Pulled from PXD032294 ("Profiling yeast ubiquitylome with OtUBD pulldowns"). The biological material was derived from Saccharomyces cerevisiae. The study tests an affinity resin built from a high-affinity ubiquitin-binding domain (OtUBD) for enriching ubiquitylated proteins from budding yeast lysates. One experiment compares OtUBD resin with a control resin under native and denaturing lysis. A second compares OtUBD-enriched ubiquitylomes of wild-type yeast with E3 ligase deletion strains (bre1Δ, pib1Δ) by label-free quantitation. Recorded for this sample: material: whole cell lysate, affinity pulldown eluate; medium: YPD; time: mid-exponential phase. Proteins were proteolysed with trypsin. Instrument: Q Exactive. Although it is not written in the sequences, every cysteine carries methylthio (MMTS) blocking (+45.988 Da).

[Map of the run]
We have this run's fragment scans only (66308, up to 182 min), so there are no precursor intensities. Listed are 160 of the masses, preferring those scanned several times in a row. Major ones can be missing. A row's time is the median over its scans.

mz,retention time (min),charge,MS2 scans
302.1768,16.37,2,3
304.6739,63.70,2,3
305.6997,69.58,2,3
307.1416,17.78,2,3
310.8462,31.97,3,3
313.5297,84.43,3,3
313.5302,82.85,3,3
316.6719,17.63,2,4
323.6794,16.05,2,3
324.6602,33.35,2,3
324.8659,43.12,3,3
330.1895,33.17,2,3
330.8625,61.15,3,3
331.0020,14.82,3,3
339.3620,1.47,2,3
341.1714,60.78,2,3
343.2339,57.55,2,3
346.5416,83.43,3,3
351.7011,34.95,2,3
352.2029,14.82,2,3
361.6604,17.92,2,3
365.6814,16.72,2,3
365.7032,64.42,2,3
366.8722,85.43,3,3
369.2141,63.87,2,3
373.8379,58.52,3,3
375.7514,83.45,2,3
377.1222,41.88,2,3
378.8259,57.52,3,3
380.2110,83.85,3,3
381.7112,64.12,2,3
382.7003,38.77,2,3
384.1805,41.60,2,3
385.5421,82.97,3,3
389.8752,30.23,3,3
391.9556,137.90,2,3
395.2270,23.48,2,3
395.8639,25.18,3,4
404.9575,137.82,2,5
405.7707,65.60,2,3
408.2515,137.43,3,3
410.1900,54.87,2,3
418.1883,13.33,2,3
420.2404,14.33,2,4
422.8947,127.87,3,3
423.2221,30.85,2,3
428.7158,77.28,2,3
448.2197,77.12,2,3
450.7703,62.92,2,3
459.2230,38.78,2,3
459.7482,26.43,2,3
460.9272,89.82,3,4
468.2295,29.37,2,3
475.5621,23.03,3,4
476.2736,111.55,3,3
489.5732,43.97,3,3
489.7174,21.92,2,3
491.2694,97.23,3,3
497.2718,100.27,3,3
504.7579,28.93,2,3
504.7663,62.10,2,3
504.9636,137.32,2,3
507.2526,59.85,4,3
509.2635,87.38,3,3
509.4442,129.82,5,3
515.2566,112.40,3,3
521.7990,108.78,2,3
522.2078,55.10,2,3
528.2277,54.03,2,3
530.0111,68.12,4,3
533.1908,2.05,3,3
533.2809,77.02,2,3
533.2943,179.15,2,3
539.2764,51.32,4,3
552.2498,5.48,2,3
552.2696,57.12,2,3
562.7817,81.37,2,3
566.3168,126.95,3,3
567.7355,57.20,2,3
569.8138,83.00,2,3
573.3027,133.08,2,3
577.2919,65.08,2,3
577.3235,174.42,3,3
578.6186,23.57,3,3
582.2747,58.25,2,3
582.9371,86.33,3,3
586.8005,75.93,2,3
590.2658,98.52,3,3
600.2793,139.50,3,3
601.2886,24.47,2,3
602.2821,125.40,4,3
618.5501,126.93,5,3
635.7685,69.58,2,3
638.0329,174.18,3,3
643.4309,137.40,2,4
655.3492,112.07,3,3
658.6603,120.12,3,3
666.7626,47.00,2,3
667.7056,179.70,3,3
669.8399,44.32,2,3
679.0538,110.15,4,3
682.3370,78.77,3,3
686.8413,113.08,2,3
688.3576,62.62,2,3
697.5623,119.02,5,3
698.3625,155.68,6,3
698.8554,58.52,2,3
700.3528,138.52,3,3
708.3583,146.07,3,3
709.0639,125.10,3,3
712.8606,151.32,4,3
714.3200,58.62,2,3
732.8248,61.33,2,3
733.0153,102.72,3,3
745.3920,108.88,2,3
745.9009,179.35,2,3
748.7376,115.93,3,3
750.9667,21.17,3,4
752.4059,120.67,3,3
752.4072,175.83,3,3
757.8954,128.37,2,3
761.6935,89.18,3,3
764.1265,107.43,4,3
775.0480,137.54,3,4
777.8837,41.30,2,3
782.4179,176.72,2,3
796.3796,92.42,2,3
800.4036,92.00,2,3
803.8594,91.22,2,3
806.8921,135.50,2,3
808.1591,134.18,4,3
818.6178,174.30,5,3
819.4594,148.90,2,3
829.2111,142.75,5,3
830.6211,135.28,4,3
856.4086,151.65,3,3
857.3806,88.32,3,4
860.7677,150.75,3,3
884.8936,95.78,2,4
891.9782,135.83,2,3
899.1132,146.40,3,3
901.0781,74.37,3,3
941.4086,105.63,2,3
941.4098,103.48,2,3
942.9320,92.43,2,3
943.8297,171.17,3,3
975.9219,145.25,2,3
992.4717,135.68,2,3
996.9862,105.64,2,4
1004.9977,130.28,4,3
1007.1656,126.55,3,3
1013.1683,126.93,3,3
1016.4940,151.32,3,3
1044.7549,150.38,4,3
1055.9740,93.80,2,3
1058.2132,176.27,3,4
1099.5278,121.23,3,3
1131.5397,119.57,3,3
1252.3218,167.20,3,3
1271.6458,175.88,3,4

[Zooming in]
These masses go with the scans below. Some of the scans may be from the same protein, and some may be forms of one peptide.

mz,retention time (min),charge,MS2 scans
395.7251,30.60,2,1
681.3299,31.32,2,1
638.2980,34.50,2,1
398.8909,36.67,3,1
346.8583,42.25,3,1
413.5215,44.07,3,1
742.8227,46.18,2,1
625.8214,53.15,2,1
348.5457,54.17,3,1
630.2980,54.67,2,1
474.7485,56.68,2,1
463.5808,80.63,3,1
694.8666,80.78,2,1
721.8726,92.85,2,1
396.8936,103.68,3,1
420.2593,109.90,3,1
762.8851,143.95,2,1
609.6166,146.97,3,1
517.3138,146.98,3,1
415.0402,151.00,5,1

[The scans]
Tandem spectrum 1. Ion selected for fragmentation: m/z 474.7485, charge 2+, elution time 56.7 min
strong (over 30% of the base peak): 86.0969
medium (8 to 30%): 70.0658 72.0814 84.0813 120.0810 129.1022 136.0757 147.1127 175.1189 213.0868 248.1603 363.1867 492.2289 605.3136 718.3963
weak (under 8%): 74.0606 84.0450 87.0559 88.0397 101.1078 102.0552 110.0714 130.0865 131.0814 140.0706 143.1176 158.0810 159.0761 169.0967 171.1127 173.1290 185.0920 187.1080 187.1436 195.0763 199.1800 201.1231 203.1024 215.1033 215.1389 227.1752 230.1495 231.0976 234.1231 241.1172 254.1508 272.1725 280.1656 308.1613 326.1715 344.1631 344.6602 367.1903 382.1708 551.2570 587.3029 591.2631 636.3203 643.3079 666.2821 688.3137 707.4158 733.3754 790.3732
Peptide call: ETLLEDTK
ID confidence: secure
Protein: Eisosome protein 1 (EIS1, Q05050)
Assignments:
74.0606 → imm T
84.0450 → imm E-H2O
84.0813 → imm K-NH3
86.0969 → imm L/I
88.0397 → imm D
101.1078 → imm K
102.0552 → a(1)
129.1022 → y(1)-H2O
130.0865 → y(1)-NH3
147.1127 → y(1)
187.1436 → int(TL-CO)
199.1800 → int(LL-CO)
203.1024 → a(2)
213.0868 → b(2)-H2O
215.1389 → int(TL)
227.1752 → int(LL)
230.1495 → y(2)-H2O
231.0976 → b(2)
248.1603 → y(2)
326.1715 → b(3)-H2O
363.1867 → y(3)
492.2289 → y(4)
587.3029 → y(5)-H2O
605.3136 → y(5)
718.3963 → y(6)

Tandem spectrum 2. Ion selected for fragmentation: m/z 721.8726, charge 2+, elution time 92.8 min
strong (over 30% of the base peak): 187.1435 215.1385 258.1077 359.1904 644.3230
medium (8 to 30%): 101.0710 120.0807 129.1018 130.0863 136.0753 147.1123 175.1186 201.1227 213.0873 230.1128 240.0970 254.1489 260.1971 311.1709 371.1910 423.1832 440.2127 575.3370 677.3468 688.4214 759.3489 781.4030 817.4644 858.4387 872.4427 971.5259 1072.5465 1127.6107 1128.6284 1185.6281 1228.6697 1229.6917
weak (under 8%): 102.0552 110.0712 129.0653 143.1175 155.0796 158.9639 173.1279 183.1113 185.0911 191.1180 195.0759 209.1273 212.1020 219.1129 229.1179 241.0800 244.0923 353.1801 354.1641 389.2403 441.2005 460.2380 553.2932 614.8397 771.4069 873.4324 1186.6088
Peptide call: QEISLIDPSTPDK
ID confidence: secure
Protein: Translation initiation factor eIF2B subunit delta (GCD2, P12754)
Assignments:
101.0710 → a(1)
102.0552 → imm E
129.1018 → y(1)-H2O
130.0863 → y(1)-NH3
147.1123 → y(1)
173.1279 → int(IS-CO)
183.1113 → int(IS-H2O)
185.0911 → int(PS)
201.1227 → int(IS)
213.0873 → int(DP)
229.1179 → int(ID)
230.1128 → a(2)
240.0970 → b(2)-H2O
241.0800 → b(2)-NH3
258.1077 → b(2)
353.1801 → b(3)-H2O
354.1641 → b(3)-NH3
359.1904 → y(3)
371.1910 → b(3)
440.2127 → b(4)-H2O
441.2005 → b(4)-NH3
460.2380 → y(4)
553.2932 → b(5)-H2O
644.3230 → y(6)
759.3489 → y(7)
781.4030 → b(7)-H2O
1072.5465 → y(10)
1185.6281 → y(11)

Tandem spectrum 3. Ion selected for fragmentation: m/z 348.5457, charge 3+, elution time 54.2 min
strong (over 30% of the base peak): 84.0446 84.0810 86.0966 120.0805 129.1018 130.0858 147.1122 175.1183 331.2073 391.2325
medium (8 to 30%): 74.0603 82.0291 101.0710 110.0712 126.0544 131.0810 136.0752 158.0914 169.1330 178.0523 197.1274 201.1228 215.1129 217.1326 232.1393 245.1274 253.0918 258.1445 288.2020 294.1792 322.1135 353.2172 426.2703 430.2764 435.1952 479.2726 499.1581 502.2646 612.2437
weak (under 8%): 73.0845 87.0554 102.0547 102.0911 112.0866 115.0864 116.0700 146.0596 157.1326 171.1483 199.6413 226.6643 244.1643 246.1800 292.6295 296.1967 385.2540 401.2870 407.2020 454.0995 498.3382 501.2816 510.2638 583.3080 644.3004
Peptide call: TKPVVQPFK
ID confidence: secure
Protein: Probable transporter MCH4 (MCH4, Q08268)
Assignments:
74.0603 → y(1)²⁺
84.0446 → imm Q-NH3
84.0810 → imm K-NH3
101.0710 → imm Q
120.0805 → imm F
129.1018 → y(1)-H2O
130.0858 → y(1)-NH3
147.1122 → y(1)
294.1792 → y(2)
391.2325 → y(3)
426.2703 → b(4)
501.2816 → y(4)-H2O
502.2646 → y(4)-NH3

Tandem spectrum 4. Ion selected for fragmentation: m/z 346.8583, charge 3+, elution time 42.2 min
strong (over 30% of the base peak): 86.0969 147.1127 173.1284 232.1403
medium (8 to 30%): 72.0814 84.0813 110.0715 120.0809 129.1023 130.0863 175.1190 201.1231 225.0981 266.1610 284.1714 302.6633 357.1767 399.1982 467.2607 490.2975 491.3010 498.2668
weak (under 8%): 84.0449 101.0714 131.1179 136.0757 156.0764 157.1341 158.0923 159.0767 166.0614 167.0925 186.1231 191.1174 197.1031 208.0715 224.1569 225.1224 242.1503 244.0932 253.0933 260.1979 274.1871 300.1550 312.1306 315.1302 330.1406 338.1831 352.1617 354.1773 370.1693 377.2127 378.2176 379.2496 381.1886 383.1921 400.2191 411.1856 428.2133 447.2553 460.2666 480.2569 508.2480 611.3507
Peptide call: LQDAIVDHK
ID confidence: secure
Protein: Eisosome protein 1 (EIS1, Q05050)
Assignments:
72.0814 → imm V
84.0449 → imm Q-NH3
84.0813 → imm K-NH3
86.0969 → imm L/I
101.0714 → imm Q
110.0715 → imm H
129.1023 → y(1)-H2O
130.0863 → y(1)-NH3
147.1127 → y(1)
225.0981 → int(DH-CO)
225.1224 → b(2)-NH3
242.1503 → b(2)
244.0932 → int(QD)
253.0933 → int(DH)
266.1610 → y(2)-H2O
284.1714 → y(2)
300.1550 → int(DAI)
315.1302 → int(QDA)
352.1617 → int(VDH)
357.1767 → b(3)
381.1886 → y(3)-H2O
399.1982 → y(3)
400.2191 → a(4)
411.1856 → b(4)-NH3
428.2133 → b(4)
480.2569 → y(4)-H2O
498.2668 → y(4)
611.3507 → y(5)

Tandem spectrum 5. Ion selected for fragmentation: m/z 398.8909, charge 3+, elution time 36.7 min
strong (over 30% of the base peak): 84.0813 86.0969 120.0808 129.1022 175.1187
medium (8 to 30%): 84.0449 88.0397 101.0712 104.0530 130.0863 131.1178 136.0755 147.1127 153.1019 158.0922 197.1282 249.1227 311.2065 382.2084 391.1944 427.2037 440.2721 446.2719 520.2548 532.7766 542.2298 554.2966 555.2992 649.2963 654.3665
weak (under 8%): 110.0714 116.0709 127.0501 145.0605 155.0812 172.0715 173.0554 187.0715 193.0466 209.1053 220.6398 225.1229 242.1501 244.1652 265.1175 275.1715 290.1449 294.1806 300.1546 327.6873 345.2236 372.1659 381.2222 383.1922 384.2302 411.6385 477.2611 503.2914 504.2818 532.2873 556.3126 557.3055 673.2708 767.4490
Compared with scan 4, the neutral mass is about 156.10 Da heavier. Recurring here: scan 4's b(2). Moved by the same mass: that scan's y(2) to 440.2721 (y(3) here), y(3) to 555.2992 (y(4) here), y(4) to 654.3665 (y(5) here), y(5) to 767.4490 (y(6) here).
Peptide call: LQDAIVDHKR
ID confidence: secure
Protein: Eisosome protein 1 (EIS1, Q05050)
Assignments:
84.0449 → imm Q-NH3
84.0813 → imm K-NH3
86.0969 → imm L/I
88.0397 → imm D
101.0712 → imm Q
110.0714 → imm H
158.0922 → y(1)-NH3
175.1187 → y(1)
220.6398 → y(3)²⁺
225.1229 → b(2)-NH3
242.1501 → b(2)
300.1546 → int(DAI)
327.6873 → y(5)²⁺
384.2302 → y(6)²⁺
440.2721 → y(3)
477.2611 → y(8)²⁺
532.2873 → y(9)-H2O²⁺
532.7766 → y(9)-NH3²⁺
555.2992 → y(4)
654.3665 → y(5)
767.4490 → y(6)

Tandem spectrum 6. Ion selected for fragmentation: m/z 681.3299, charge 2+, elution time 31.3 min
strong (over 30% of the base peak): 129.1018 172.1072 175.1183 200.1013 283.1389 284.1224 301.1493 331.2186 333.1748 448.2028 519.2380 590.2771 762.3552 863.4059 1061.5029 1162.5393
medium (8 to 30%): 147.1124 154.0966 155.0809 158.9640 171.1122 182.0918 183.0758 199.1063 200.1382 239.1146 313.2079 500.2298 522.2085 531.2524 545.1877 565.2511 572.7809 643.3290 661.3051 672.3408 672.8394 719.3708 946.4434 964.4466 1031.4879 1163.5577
Peptide call: QATPTTTAAAN(deam)GEK
ID confidence: secure
Protein: Translation initiation factor eIF2B subunit delta (GCD2, P12754)
Assignments:
129.1018 → y(1)-H2O
147.1124 → y(1)
171.1122 → int(TP-CO)
172.1072 → a(2)
182.0918 → b(2)-H2O
183.0758 → b(2)-NH3
199.1063 → int(TP)
200.1013 → b(2)
283.1389 → b(3)-H2O
284.1224 → b(3)-NH3
301.1493 → b(3)
333.1748 → y(3)
448.2028 → y(4)
519.2380 → y(5)
531.2524 → y(11)²⁺
572.7809 → y(12)-H2O²⁺
590.2771 → y(6)
661.3051 → y(7)
762.3552 → y(8)
863.4059 → y(9)
946.4434 → y(10)-H2O
964.4466 → y(10)
1061.5029 → y(11)
1162.5393 → y(12)

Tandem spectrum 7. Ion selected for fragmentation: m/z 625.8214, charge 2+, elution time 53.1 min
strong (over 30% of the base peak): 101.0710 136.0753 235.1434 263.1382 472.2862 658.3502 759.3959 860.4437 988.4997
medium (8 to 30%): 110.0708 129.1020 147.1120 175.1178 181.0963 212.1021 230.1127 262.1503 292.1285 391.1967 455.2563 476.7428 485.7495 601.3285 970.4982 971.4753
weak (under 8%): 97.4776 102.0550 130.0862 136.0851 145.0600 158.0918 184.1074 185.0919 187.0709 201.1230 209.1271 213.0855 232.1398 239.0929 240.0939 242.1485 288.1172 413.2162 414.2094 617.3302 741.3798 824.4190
Peptide call: VYQTTGEPLSR
ID confidence: secure
Protein: Eisosome protein 1 (EIS1, Q05050)
Assignments:
101.0710 → imm Q
102.0550 → imm E
136.0753 → imm Y
158.0918 → y(1)-NH3
175.1178 → y(1)
187.0709 → int(GE)
201.1230 → int(LS)
212.1021 → int(QT-H2O)
230.1127 → int(QT)
235.1434 → a(2)
262.1503 → y(2)
263.1382 → b(2)
288.1172 → int(TGE)
292.1285 → int(YQ)
391.1967 → b(3)
455.2563 → y(4)-NH3
472.2862 → y(4)
485.7495 → y(9)-H2O²⁺
601.3285 → y(5)
658.3502 → y(6)
741.3798 → y(7)-H2O
759.3959 → y(7)
860.4437 → y(8)
970.4982 → y(9)-H2O
971.4753 → b(9)-H2O
988.4997 → y(9)

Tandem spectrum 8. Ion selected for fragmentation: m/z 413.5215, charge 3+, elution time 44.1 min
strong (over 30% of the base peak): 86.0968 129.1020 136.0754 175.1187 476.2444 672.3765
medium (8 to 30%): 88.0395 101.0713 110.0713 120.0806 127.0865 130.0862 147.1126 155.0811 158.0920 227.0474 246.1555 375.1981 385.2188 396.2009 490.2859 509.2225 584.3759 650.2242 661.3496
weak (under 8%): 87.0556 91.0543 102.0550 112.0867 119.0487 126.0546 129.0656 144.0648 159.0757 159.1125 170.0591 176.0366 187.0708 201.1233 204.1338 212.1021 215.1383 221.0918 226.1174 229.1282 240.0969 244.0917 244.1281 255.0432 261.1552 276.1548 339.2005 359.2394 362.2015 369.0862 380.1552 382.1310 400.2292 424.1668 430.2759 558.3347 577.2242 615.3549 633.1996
Peptide call: KCEQDITEAR
ID confidence: secure
Protein: Eisosome protein 1 (EIS1, Q05050)
Assignments:
86.0968 → imm L/I
88.0395 → imm D
101.0713 → imm Q
102.0550 → imm E
112.0867 → imm R-NH3
158.0920 → y(1)-NH3
175.1187 → y(1)
229.1282 → y(2)-NH3
246.1555 → y(2)
375.1981 → y(3)
424.1668 → b(7)-NH3²⁺
476.2444 → y(4)
633.1996 → b(5)-NH3
650.2242 → b(5)

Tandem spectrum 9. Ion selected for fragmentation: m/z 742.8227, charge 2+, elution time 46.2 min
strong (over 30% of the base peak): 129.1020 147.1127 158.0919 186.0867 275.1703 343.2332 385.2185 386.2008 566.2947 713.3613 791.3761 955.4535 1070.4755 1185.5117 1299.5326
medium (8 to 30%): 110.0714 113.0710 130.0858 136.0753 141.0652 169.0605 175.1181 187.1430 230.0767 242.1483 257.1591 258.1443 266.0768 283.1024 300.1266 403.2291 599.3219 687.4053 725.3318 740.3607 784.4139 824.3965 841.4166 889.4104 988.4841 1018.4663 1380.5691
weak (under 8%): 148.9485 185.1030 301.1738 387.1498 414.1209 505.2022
Peptide call: no confident match

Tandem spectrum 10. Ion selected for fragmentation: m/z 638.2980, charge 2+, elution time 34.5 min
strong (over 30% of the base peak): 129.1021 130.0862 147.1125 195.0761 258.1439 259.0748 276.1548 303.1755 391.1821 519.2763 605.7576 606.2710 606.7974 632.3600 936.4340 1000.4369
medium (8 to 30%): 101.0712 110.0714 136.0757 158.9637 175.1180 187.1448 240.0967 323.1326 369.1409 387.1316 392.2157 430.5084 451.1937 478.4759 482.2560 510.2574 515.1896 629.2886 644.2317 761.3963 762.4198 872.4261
Peptide call: (pyro)-QM(ox)QQELKDEK
ID confidence: secure
Protein: Eisosome protein 1 (EIS1, Q05050)
Assignments:
101.0712 → imm Q
129.1021 → y(1)-H2O
130.0862 → y(1)-NH3
147.1125 → y(1)
195.0761 → b(2)-CH4SO
258.1439 → y(2)-H2O
259.0748 → b(2)
276.1548 → y(2)
323.1326 → b(3)-CH4SO
387.1316 → b(3)
391.1821 → y(3)
451.1937 → b(4)-CH4SO
515.1896 → b(4)
519.2763 → y(4)
629.2886 → prec-H2O²⁺
632.3600 → y(5)
644.2317 → b(5)
761.3963 → y(6)
872.4261 → y(7)-NH3
936.4340 → b(8)-CH4SO
1000.4369 → b(8)

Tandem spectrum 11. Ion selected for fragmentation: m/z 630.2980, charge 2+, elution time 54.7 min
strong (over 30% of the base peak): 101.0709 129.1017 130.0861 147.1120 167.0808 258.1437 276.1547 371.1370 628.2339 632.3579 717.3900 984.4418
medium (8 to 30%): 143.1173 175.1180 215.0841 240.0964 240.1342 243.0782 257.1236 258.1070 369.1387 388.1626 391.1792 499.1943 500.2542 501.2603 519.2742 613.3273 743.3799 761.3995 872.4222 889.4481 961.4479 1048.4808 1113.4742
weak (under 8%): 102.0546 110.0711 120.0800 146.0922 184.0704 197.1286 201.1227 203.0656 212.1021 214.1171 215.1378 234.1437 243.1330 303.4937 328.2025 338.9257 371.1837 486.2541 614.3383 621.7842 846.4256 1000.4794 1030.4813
Relative to scan 10, this peptide measures about 16.00 Da lighter. Recurring here: that scan's y(1), y(2), y(3), y(4), y(5) and y(6). Moved by the same mass: scan 10's b(2) to 243.0782, b(3) to 371.1370, b(4) to 499.1943, b(5) to 628.2339, b(8) to 984.4418.
Peptide call: (pyro)-QMQQELKDEK
ID confidence: secure
Protein: Eisosome protein 1 (EIS1, Q05050)
Assignments:
101.0709 → imm Q
102.0546 → imm E
129.1017 → y(1)-H2O
130.0861 → y(1)-NH3
147.1120 → y(1)
215.0841 → a(2)
215.1378 → int(EL-CO)
240.0964 → int(QE-H2O)
243.0782 → b(2)
243.1330 → int(EL)
257.1236 → int(QQ)
258.1070 → int(QE)
258.1437 → y(2)-H2O
276.1547 → y(2)
371.1370 → b(3)
388.1626 → int(MQQ)
391.1792 → y(3)
486.2541 → int(ELKD)
499.1943 → b(4)
500.2542 → y(8)-H2O²⁺
501.2603 → y(4)-H2O
519.2742 → y(4)
614.3383 → y(5)-H2O
621.7842 → prec-NH3²⁺
628.2339 → b(5)
632.3579 → y(5)
743.3799 → y(6)-H2O
761.3995 → y(6)
872.4222 → y(7)-NH3
889.4481 → y(7)
984.4418 → b(8)
1000.4794 → y(8)-NH3
1113.4742 → b(9)

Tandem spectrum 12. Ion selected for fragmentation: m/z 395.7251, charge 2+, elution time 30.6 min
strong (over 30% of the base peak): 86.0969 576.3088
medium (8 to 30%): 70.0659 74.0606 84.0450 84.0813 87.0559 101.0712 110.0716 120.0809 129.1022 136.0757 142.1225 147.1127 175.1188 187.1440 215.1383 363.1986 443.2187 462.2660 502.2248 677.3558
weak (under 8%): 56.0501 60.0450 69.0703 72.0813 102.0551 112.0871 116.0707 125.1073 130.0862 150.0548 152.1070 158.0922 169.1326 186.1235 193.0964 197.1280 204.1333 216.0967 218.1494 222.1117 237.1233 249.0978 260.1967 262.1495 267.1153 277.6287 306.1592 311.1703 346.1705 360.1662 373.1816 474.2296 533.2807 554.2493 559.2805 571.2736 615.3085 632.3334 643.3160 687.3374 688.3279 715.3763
Peptide call: LTNVTSR
ID confidence: secure
Protein: Probable transporter MCH4 (MCH4, Q08268)
Assignments:
60.0450 → imm S
72.0813 → imm V
74.0606 → imm T
86.0969 → imm L/I
87.0559 → imm N
112.0871 → imm R-NH3
158.0922 → y(1)-NH3
175.1188 → y(1)
187.1440 → a(2)
197.1280 → b(2)-H2O
215.1383 → b(2)
216.0967 → int(TN)
262.1495 → y(2)
311.1703 → b(3)-H2O
346.1705 → y(3)-NH3
363.1986 → y(3)
462.2660 → y(4)
559.2805 → y(5)-NH3
576.3088 → y(5)
677.3558 → y(6)
Probably co-isolated: TRDEIQHMR/3 at m/z 395.86, with y(2) 306.1592, b(3) 373.1816, y(3) 443.2187, b(4) 502.2248, y(4) 571.2736, b(5) 615.3085

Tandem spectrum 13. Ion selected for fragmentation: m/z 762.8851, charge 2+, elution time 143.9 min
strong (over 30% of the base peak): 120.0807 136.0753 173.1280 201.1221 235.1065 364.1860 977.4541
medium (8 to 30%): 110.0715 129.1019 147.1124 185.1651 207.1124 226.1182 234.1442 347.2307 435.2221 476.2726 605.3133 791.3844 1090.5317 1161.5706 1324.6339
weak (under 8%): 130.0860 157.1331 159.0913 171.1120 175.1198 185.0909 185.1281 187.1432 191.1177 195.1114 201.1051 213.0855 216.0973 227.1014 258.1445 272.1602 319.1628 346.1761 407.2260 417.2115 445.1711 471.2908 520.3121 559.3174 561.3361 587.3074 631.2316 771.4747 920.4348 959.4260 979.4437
Peptide call: SLYALGEWEELSK
ID confidence: secure
Protein: Serine/threonine-protein kinase TOR2 (TOR2, P32600)
Assignments:
129.1019 → y(1)-H2O
130.0860 → y(1)-NH3
136.0753 → imm Y
147.1124 → y(1)
157.1331 → int(AL-CO)
159.0913 → imm W
171.1120 → int(LG)
173.1280 → a(2)
185.1281 → int(AL)
201.1221 → b(2)
207.1124 → int(YA-CO)
234.1442 → y(2)
235.1065 → int(YA)
346.1761 → b(3)-H2O
347.2307 → y(3)
364.1860 → b(3)
407.2260 → a(4)
417.2115 → b(4)-H2O
435.2221 → b(4)
445.1711 → int(EWE)
476.2726 → y(4)
587.3074 → b(6)-H2O
605.3133 → y(5)
791.3844 → y(6)
920.4348 → b(8)
977.4541 → y(8)
1090.5317 → y(9)
1161.5706 → y(10)
1324.6339 → y(11)

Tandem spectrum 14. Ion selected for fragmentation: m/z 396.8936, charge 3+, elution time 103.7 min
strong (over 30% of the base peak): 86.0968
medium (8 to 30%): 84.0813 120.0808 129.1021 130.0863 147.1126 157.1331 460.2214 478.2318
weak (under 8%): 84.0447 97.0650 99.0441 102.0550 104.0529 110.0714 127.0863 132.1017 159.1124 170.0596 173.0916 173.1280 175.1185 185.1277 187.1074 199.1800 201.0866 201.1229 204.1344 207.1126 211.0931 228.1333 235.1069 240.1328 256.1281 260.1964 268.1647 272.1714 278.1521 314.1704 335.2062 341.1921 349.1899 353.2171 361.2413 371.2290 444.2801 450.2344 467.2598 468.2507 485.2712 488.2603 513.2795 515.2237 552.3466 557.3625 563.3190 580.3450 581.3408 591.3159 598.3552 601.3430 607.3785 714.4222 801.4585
Peptide call: EKLNLLEAMK
ID confidence: secure
Protein: Eisosome protein 1 (EIS1, Q05050)
Assignments:
84.0447 → imm E-H2O
84.0813 → imm K-NH3
86.0968 → imm L/I
102.0550 → a(1)
104.0529 → imm M
129.1021 → y(1)-H2O
130.0863 → y(1)-NH3
147.1126 → y(1)
173.0916 → int(EA-CO)
201.0866 → int(EA)
228.1333 → int(LN)
240.1328 → b(2)-H2O
278.1521 → y(2)
314.1704 → int(LEA)
349.1899 → y(3)
353.2171 → b(3)-H2O
371.2290 → b(3)
460.2214 → y(4)-H2O
467.2598 → b(4)-H2O
478.2318 → y(4)
485.2712 → b(4)
580.3450 → b(5)-H2O
591.3159 → y(5)
598.3552 → b(5)

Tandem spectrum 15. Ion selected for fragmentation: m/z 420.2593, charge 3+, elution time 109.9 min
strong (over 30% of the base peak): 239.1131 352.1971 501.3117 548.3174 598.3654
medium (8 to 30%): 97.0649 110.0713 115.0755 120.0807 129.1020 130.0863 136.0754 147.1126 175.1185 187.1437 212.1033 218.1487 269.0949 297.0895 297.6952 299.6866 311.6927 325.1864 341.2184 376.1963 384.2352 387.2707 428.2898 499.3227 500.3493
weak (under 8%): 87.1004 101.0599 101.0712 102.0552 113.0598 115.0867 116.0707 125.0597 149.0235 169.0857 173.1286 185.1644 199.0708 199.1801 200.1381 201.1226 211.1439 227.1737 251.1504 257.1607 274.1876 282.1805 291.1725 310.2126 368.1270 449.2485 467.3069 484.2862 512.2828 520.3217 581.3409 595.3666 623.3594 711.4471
Peptide call: THIPVLPNIVR
ID confidence: secure
Protein: GPN-loop GTPase 3 (GPN3, Q06543)
Assignments:
110.0713 → imm H
175.1185 → y(1)
211.1439 → int(IP)
212.1033 → int(PN)
239.1131 → b(2)
251.1504 → int(HI)
257.1607 → y(2)-NH3
274.1876 → y(2)
291.1725 → y(5)-NH3²⁺
299.6866 → y(5)²⁺
310.2126 → int(IPV)
325.1864 → int(LPN)
352.1971 → b(3)
387.2707 → y(3)
449.2485 → b(4)
484.2862 → y(4)-NH3
501.3117 → y(4)
520.3217 → a(5)
548.3174 → b(5)
581.3409 → y(5)-NH3
598.3654 → y(5)
711.4471 → y(6)

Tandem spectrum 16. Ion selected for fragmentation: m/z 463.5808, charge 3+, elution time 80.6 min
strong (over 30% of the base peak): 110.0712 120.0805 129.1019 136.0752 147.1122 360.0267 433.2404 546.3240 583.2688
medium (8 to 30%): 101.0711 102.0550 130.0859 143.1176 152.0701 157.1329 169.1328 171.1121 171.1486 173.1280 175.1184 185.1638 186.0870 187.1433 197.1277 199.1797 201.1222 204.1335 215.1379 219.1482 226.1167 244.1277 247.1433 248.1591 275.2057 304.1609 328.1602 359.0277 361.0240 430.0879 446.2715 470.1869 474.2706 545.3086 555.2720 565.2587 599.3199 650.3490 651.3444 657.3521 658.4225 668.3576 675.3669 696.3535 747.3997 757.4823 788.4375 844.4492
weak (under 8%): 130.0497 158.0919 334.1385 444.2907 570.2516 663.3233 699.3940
Peptide call: EDDKLLELGQTK
ID confidence: secure
Protein: Eisosome protein 1 (EIS1, Q05050)
Assignments:
101.0711 → imm Q
102.0550 → a(1)
129.1019 → y(1)-H2O
130.0859 → y(1)-NH3
147.1122 → y(1)
248.1591 → y(2)
433.2404 → y(4)
470.1869 → b(4)-H2O
546.3240 → y(5)
583.2688 → b(5)-H2O
657.3521 → y(6)-H2O
675.3669 → y(6)
696.3535 → b(6)-H2O
788.4375 → y(7)

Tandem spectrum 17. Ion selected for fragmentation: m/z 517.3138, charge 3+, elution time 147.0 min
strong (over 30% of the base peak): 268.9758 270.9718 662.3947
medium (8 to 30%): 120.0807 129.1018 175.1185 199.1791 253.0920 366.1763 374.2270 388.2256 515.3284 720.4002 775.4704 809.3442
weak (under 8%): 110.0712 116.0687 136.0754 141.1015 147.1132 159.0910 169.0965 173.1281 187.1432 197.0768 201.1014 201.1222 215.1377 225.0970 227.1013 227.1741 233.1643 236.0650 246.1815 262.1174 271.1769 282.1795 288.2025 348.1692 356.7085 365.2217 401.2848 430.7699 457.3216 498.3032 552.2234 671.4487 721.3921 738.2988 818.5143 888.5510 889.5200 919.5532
Peptide call: DHLKPALLFNLIR
ID confidence: secure
Protein: ATP-dependent RNA helicase DRS1 (DRS1, P32892)
Assignments:
110.0712 → imm H
120.0807 → imm F
175.1185 → y(1)
225.0970 → a(2)
253.0920 → b(2)
271.1769 → y(2)-NH3
282.1795 → int(PAL)
288.2025 → y(2)
348.1692 → b(3)-H2O
366.1763 → b(3)
388.2256 → b(7)²⁺
401.2848 → y(3)
498.3032 → y(4)-NH3
515.3284 → y(4)
662.3947 → y(5)

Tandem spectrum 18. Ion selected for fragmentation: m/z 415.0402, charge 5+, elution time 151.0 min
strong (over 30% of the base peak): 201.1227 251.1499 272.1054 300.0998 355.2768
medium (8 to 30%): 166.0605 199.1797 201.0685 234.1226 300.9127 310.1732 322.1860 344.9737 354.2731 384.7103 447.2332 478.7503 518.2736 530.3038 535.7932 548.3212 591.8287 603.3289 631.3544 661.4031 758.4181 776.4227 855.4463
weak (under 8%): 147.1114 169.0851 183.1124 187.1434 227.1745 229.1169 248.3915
Peptide call: DLIHPSILLLTSHLAHYK
ID confidence: secure
Protein: Translation initiation factor eIF2B subunit delta (GCD2, P12754)
Assignments:
147.1114 → y(1)
201.1227 → a(2)
229.1169 → b(2)
310.1732 → y(2)
322.1860 → int(HLA)
384.7103 → y(6)²⁺
447.2332 → y(3)
478.7503 → y(8)²⁺
518.2736 → y(4)
591.8287 → y(10)²⁺
631.3544 → y(5)
758.4181 → b(7)-H2O
776.4227 → b(7)
855.4463 → y(7)

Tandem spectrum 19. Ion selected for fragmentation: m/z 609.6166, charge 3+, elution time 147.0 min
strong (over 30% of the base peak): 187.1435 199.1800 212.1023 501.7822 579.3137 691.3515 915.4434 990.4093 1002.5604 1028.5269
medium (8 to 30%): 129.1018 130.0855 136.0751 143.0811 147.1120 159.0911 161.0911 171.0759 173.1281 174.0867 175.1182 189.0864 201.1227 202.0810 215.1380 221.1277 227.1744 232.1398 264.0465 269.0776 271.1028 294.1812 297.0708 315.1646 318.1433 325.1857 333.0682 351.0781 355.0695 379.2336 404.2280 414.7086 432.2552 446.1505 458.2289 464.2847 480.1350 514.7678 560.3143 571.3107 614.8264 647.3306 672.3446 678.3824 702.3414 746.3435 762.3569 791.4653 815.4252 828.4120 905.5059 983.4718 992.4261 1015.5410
Peptide call: STFCNSIISHMQTVGR
ID confidence: secure
Protein: GPN-loop GTPase 3 (GPN3, Q06543)
Assignments:
161.0911 → a(2)
171.0759 → b(2)-H2O
175.1182 → y(1)
189.0864 → b(2)
232.1398 → y(2)
315.1646 → int(NSI)
318.1433 → b(3)-H2O
333.0682 → int(CNS-H2O)
351.0781 → int(CNS)
414.7086 → y(7)²⁺
432.2552 → y(4)
458.2289 → y(8)²⁺
514.7678 → y(9)²⁺
560.3143 → y(5)
571.3107 → y(10)²⁺
614.8264 → y(11)²⁺
691.3515 → y(6)
746.3435 → y(13)²⁺
828.4120 → y(7)
915.4434 → y(8)
1028.5269 → y(9)

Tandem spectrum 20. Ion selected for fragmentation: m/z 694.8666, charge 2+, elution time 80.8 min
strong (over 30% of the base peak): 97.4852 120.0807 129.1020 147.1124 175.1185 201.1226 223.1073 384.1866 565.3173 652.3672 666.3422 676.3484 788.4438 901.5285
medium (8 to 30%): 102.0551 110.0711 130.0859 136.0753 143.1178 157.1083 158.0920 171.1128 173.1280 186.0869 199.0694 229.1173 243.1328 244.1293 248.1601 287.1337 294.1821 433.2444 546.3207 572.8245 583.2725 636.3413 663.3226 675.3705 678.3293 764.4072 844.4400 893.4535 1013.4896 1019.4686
Same neutral mass as scan 16, in a different charge state and at about the same time. Shared peaks include scan 16's y(1), y(2), y(4), y(5), y(6) and y(7).
Peptide call: EDDKLLELGQTK
ID confidence: secure
Protein: Eisosome protein 1 (EIS1, Q05050)
Assignments:
102.0551 → a(1)
129.1020 → y(1)-H2O
130.0859 → y(1)-NH3
147.1124 → y(1)
248.1601 → y(2)
287.1337 → int(GQT)
433.2444 → y(4)
546.3207 → y(5)
572.8245 → y(10)²⁺
583.2725 → b(5)-H2O
675.3705 → y(6)
788.4438 → y(7)
901.5285 → y(8)

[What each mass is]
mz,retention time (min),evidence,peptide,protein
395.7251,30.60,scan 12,LTNVTSR,MCH4
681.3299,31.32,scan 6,QATPTTTAAAN(deam)GEK,GCD2
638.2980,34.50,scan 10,(pyro)-QM(ox)QQELKDEK,EIS1
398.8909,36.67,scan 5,LQDAIVDHKR,EIS1
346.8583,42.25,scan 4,LQDAIVDHK,EIS1
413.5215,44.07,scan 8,KCEQDITEAR,EIS1
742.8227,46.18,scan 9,no label,-
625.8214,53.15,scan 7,VYQTTGEPLSR,EIS1
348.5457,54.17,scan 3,TKPVVQPFK,MCH4
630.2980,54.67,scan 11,(pyro)-QMQQELKDEK,EIS1
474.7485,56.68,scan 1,ETLLEDTK,EIS1
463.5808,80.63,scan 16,EDDKLLELGQTK,EIS1
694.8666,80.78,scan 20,EDDKLLELGQTK,EIS1
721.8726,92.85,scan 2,QEISLIDPSTPDK,GCD2
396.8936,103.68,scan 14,EKLNLLEAMK,EIS1
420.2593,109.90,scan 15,THIPVLPNIVR,GPN3
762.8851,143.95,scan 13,SLYALGEWEELSK,TOR2
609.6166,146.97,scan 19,STFCNSIISHMQTVGR,GPN3
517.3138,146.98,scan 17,DHLKPALLFNLIR,DRS1
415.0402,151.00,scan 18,DLIHPSILLLTSHLAHYK,GCD2

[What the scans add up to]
- Scans 1, 4, 5, 7, 8, 10, 11, 14, 16 and 20: 8 peptides of Eisosome protein 1 (EIS1, Q05050). These scans cover residues 47-57, 487-494, 503-512, 525-534, 572-581, 600-611 and 668-677 of its 843 residues.
- Scans 2, 6 and 18: 3 peptides of Translation initiation factor eIF2B subunit delta (GCD2, P12754). These scans cover residues 19-32, 268-285 and 349-361 of its 651 residues.
- Scans 3 and 12: 2 peptides of Probable transporter MCH4 (MCH4, Q08268). These scans cover residues 66-72 and 279-287 of its 501 residues.
- Scans 15 and 19: 2 peptides of GPN-loop GTPase 3 (GPN3, Q06543). These scans cover residues 17-32 and 113-123 of its 272 residues.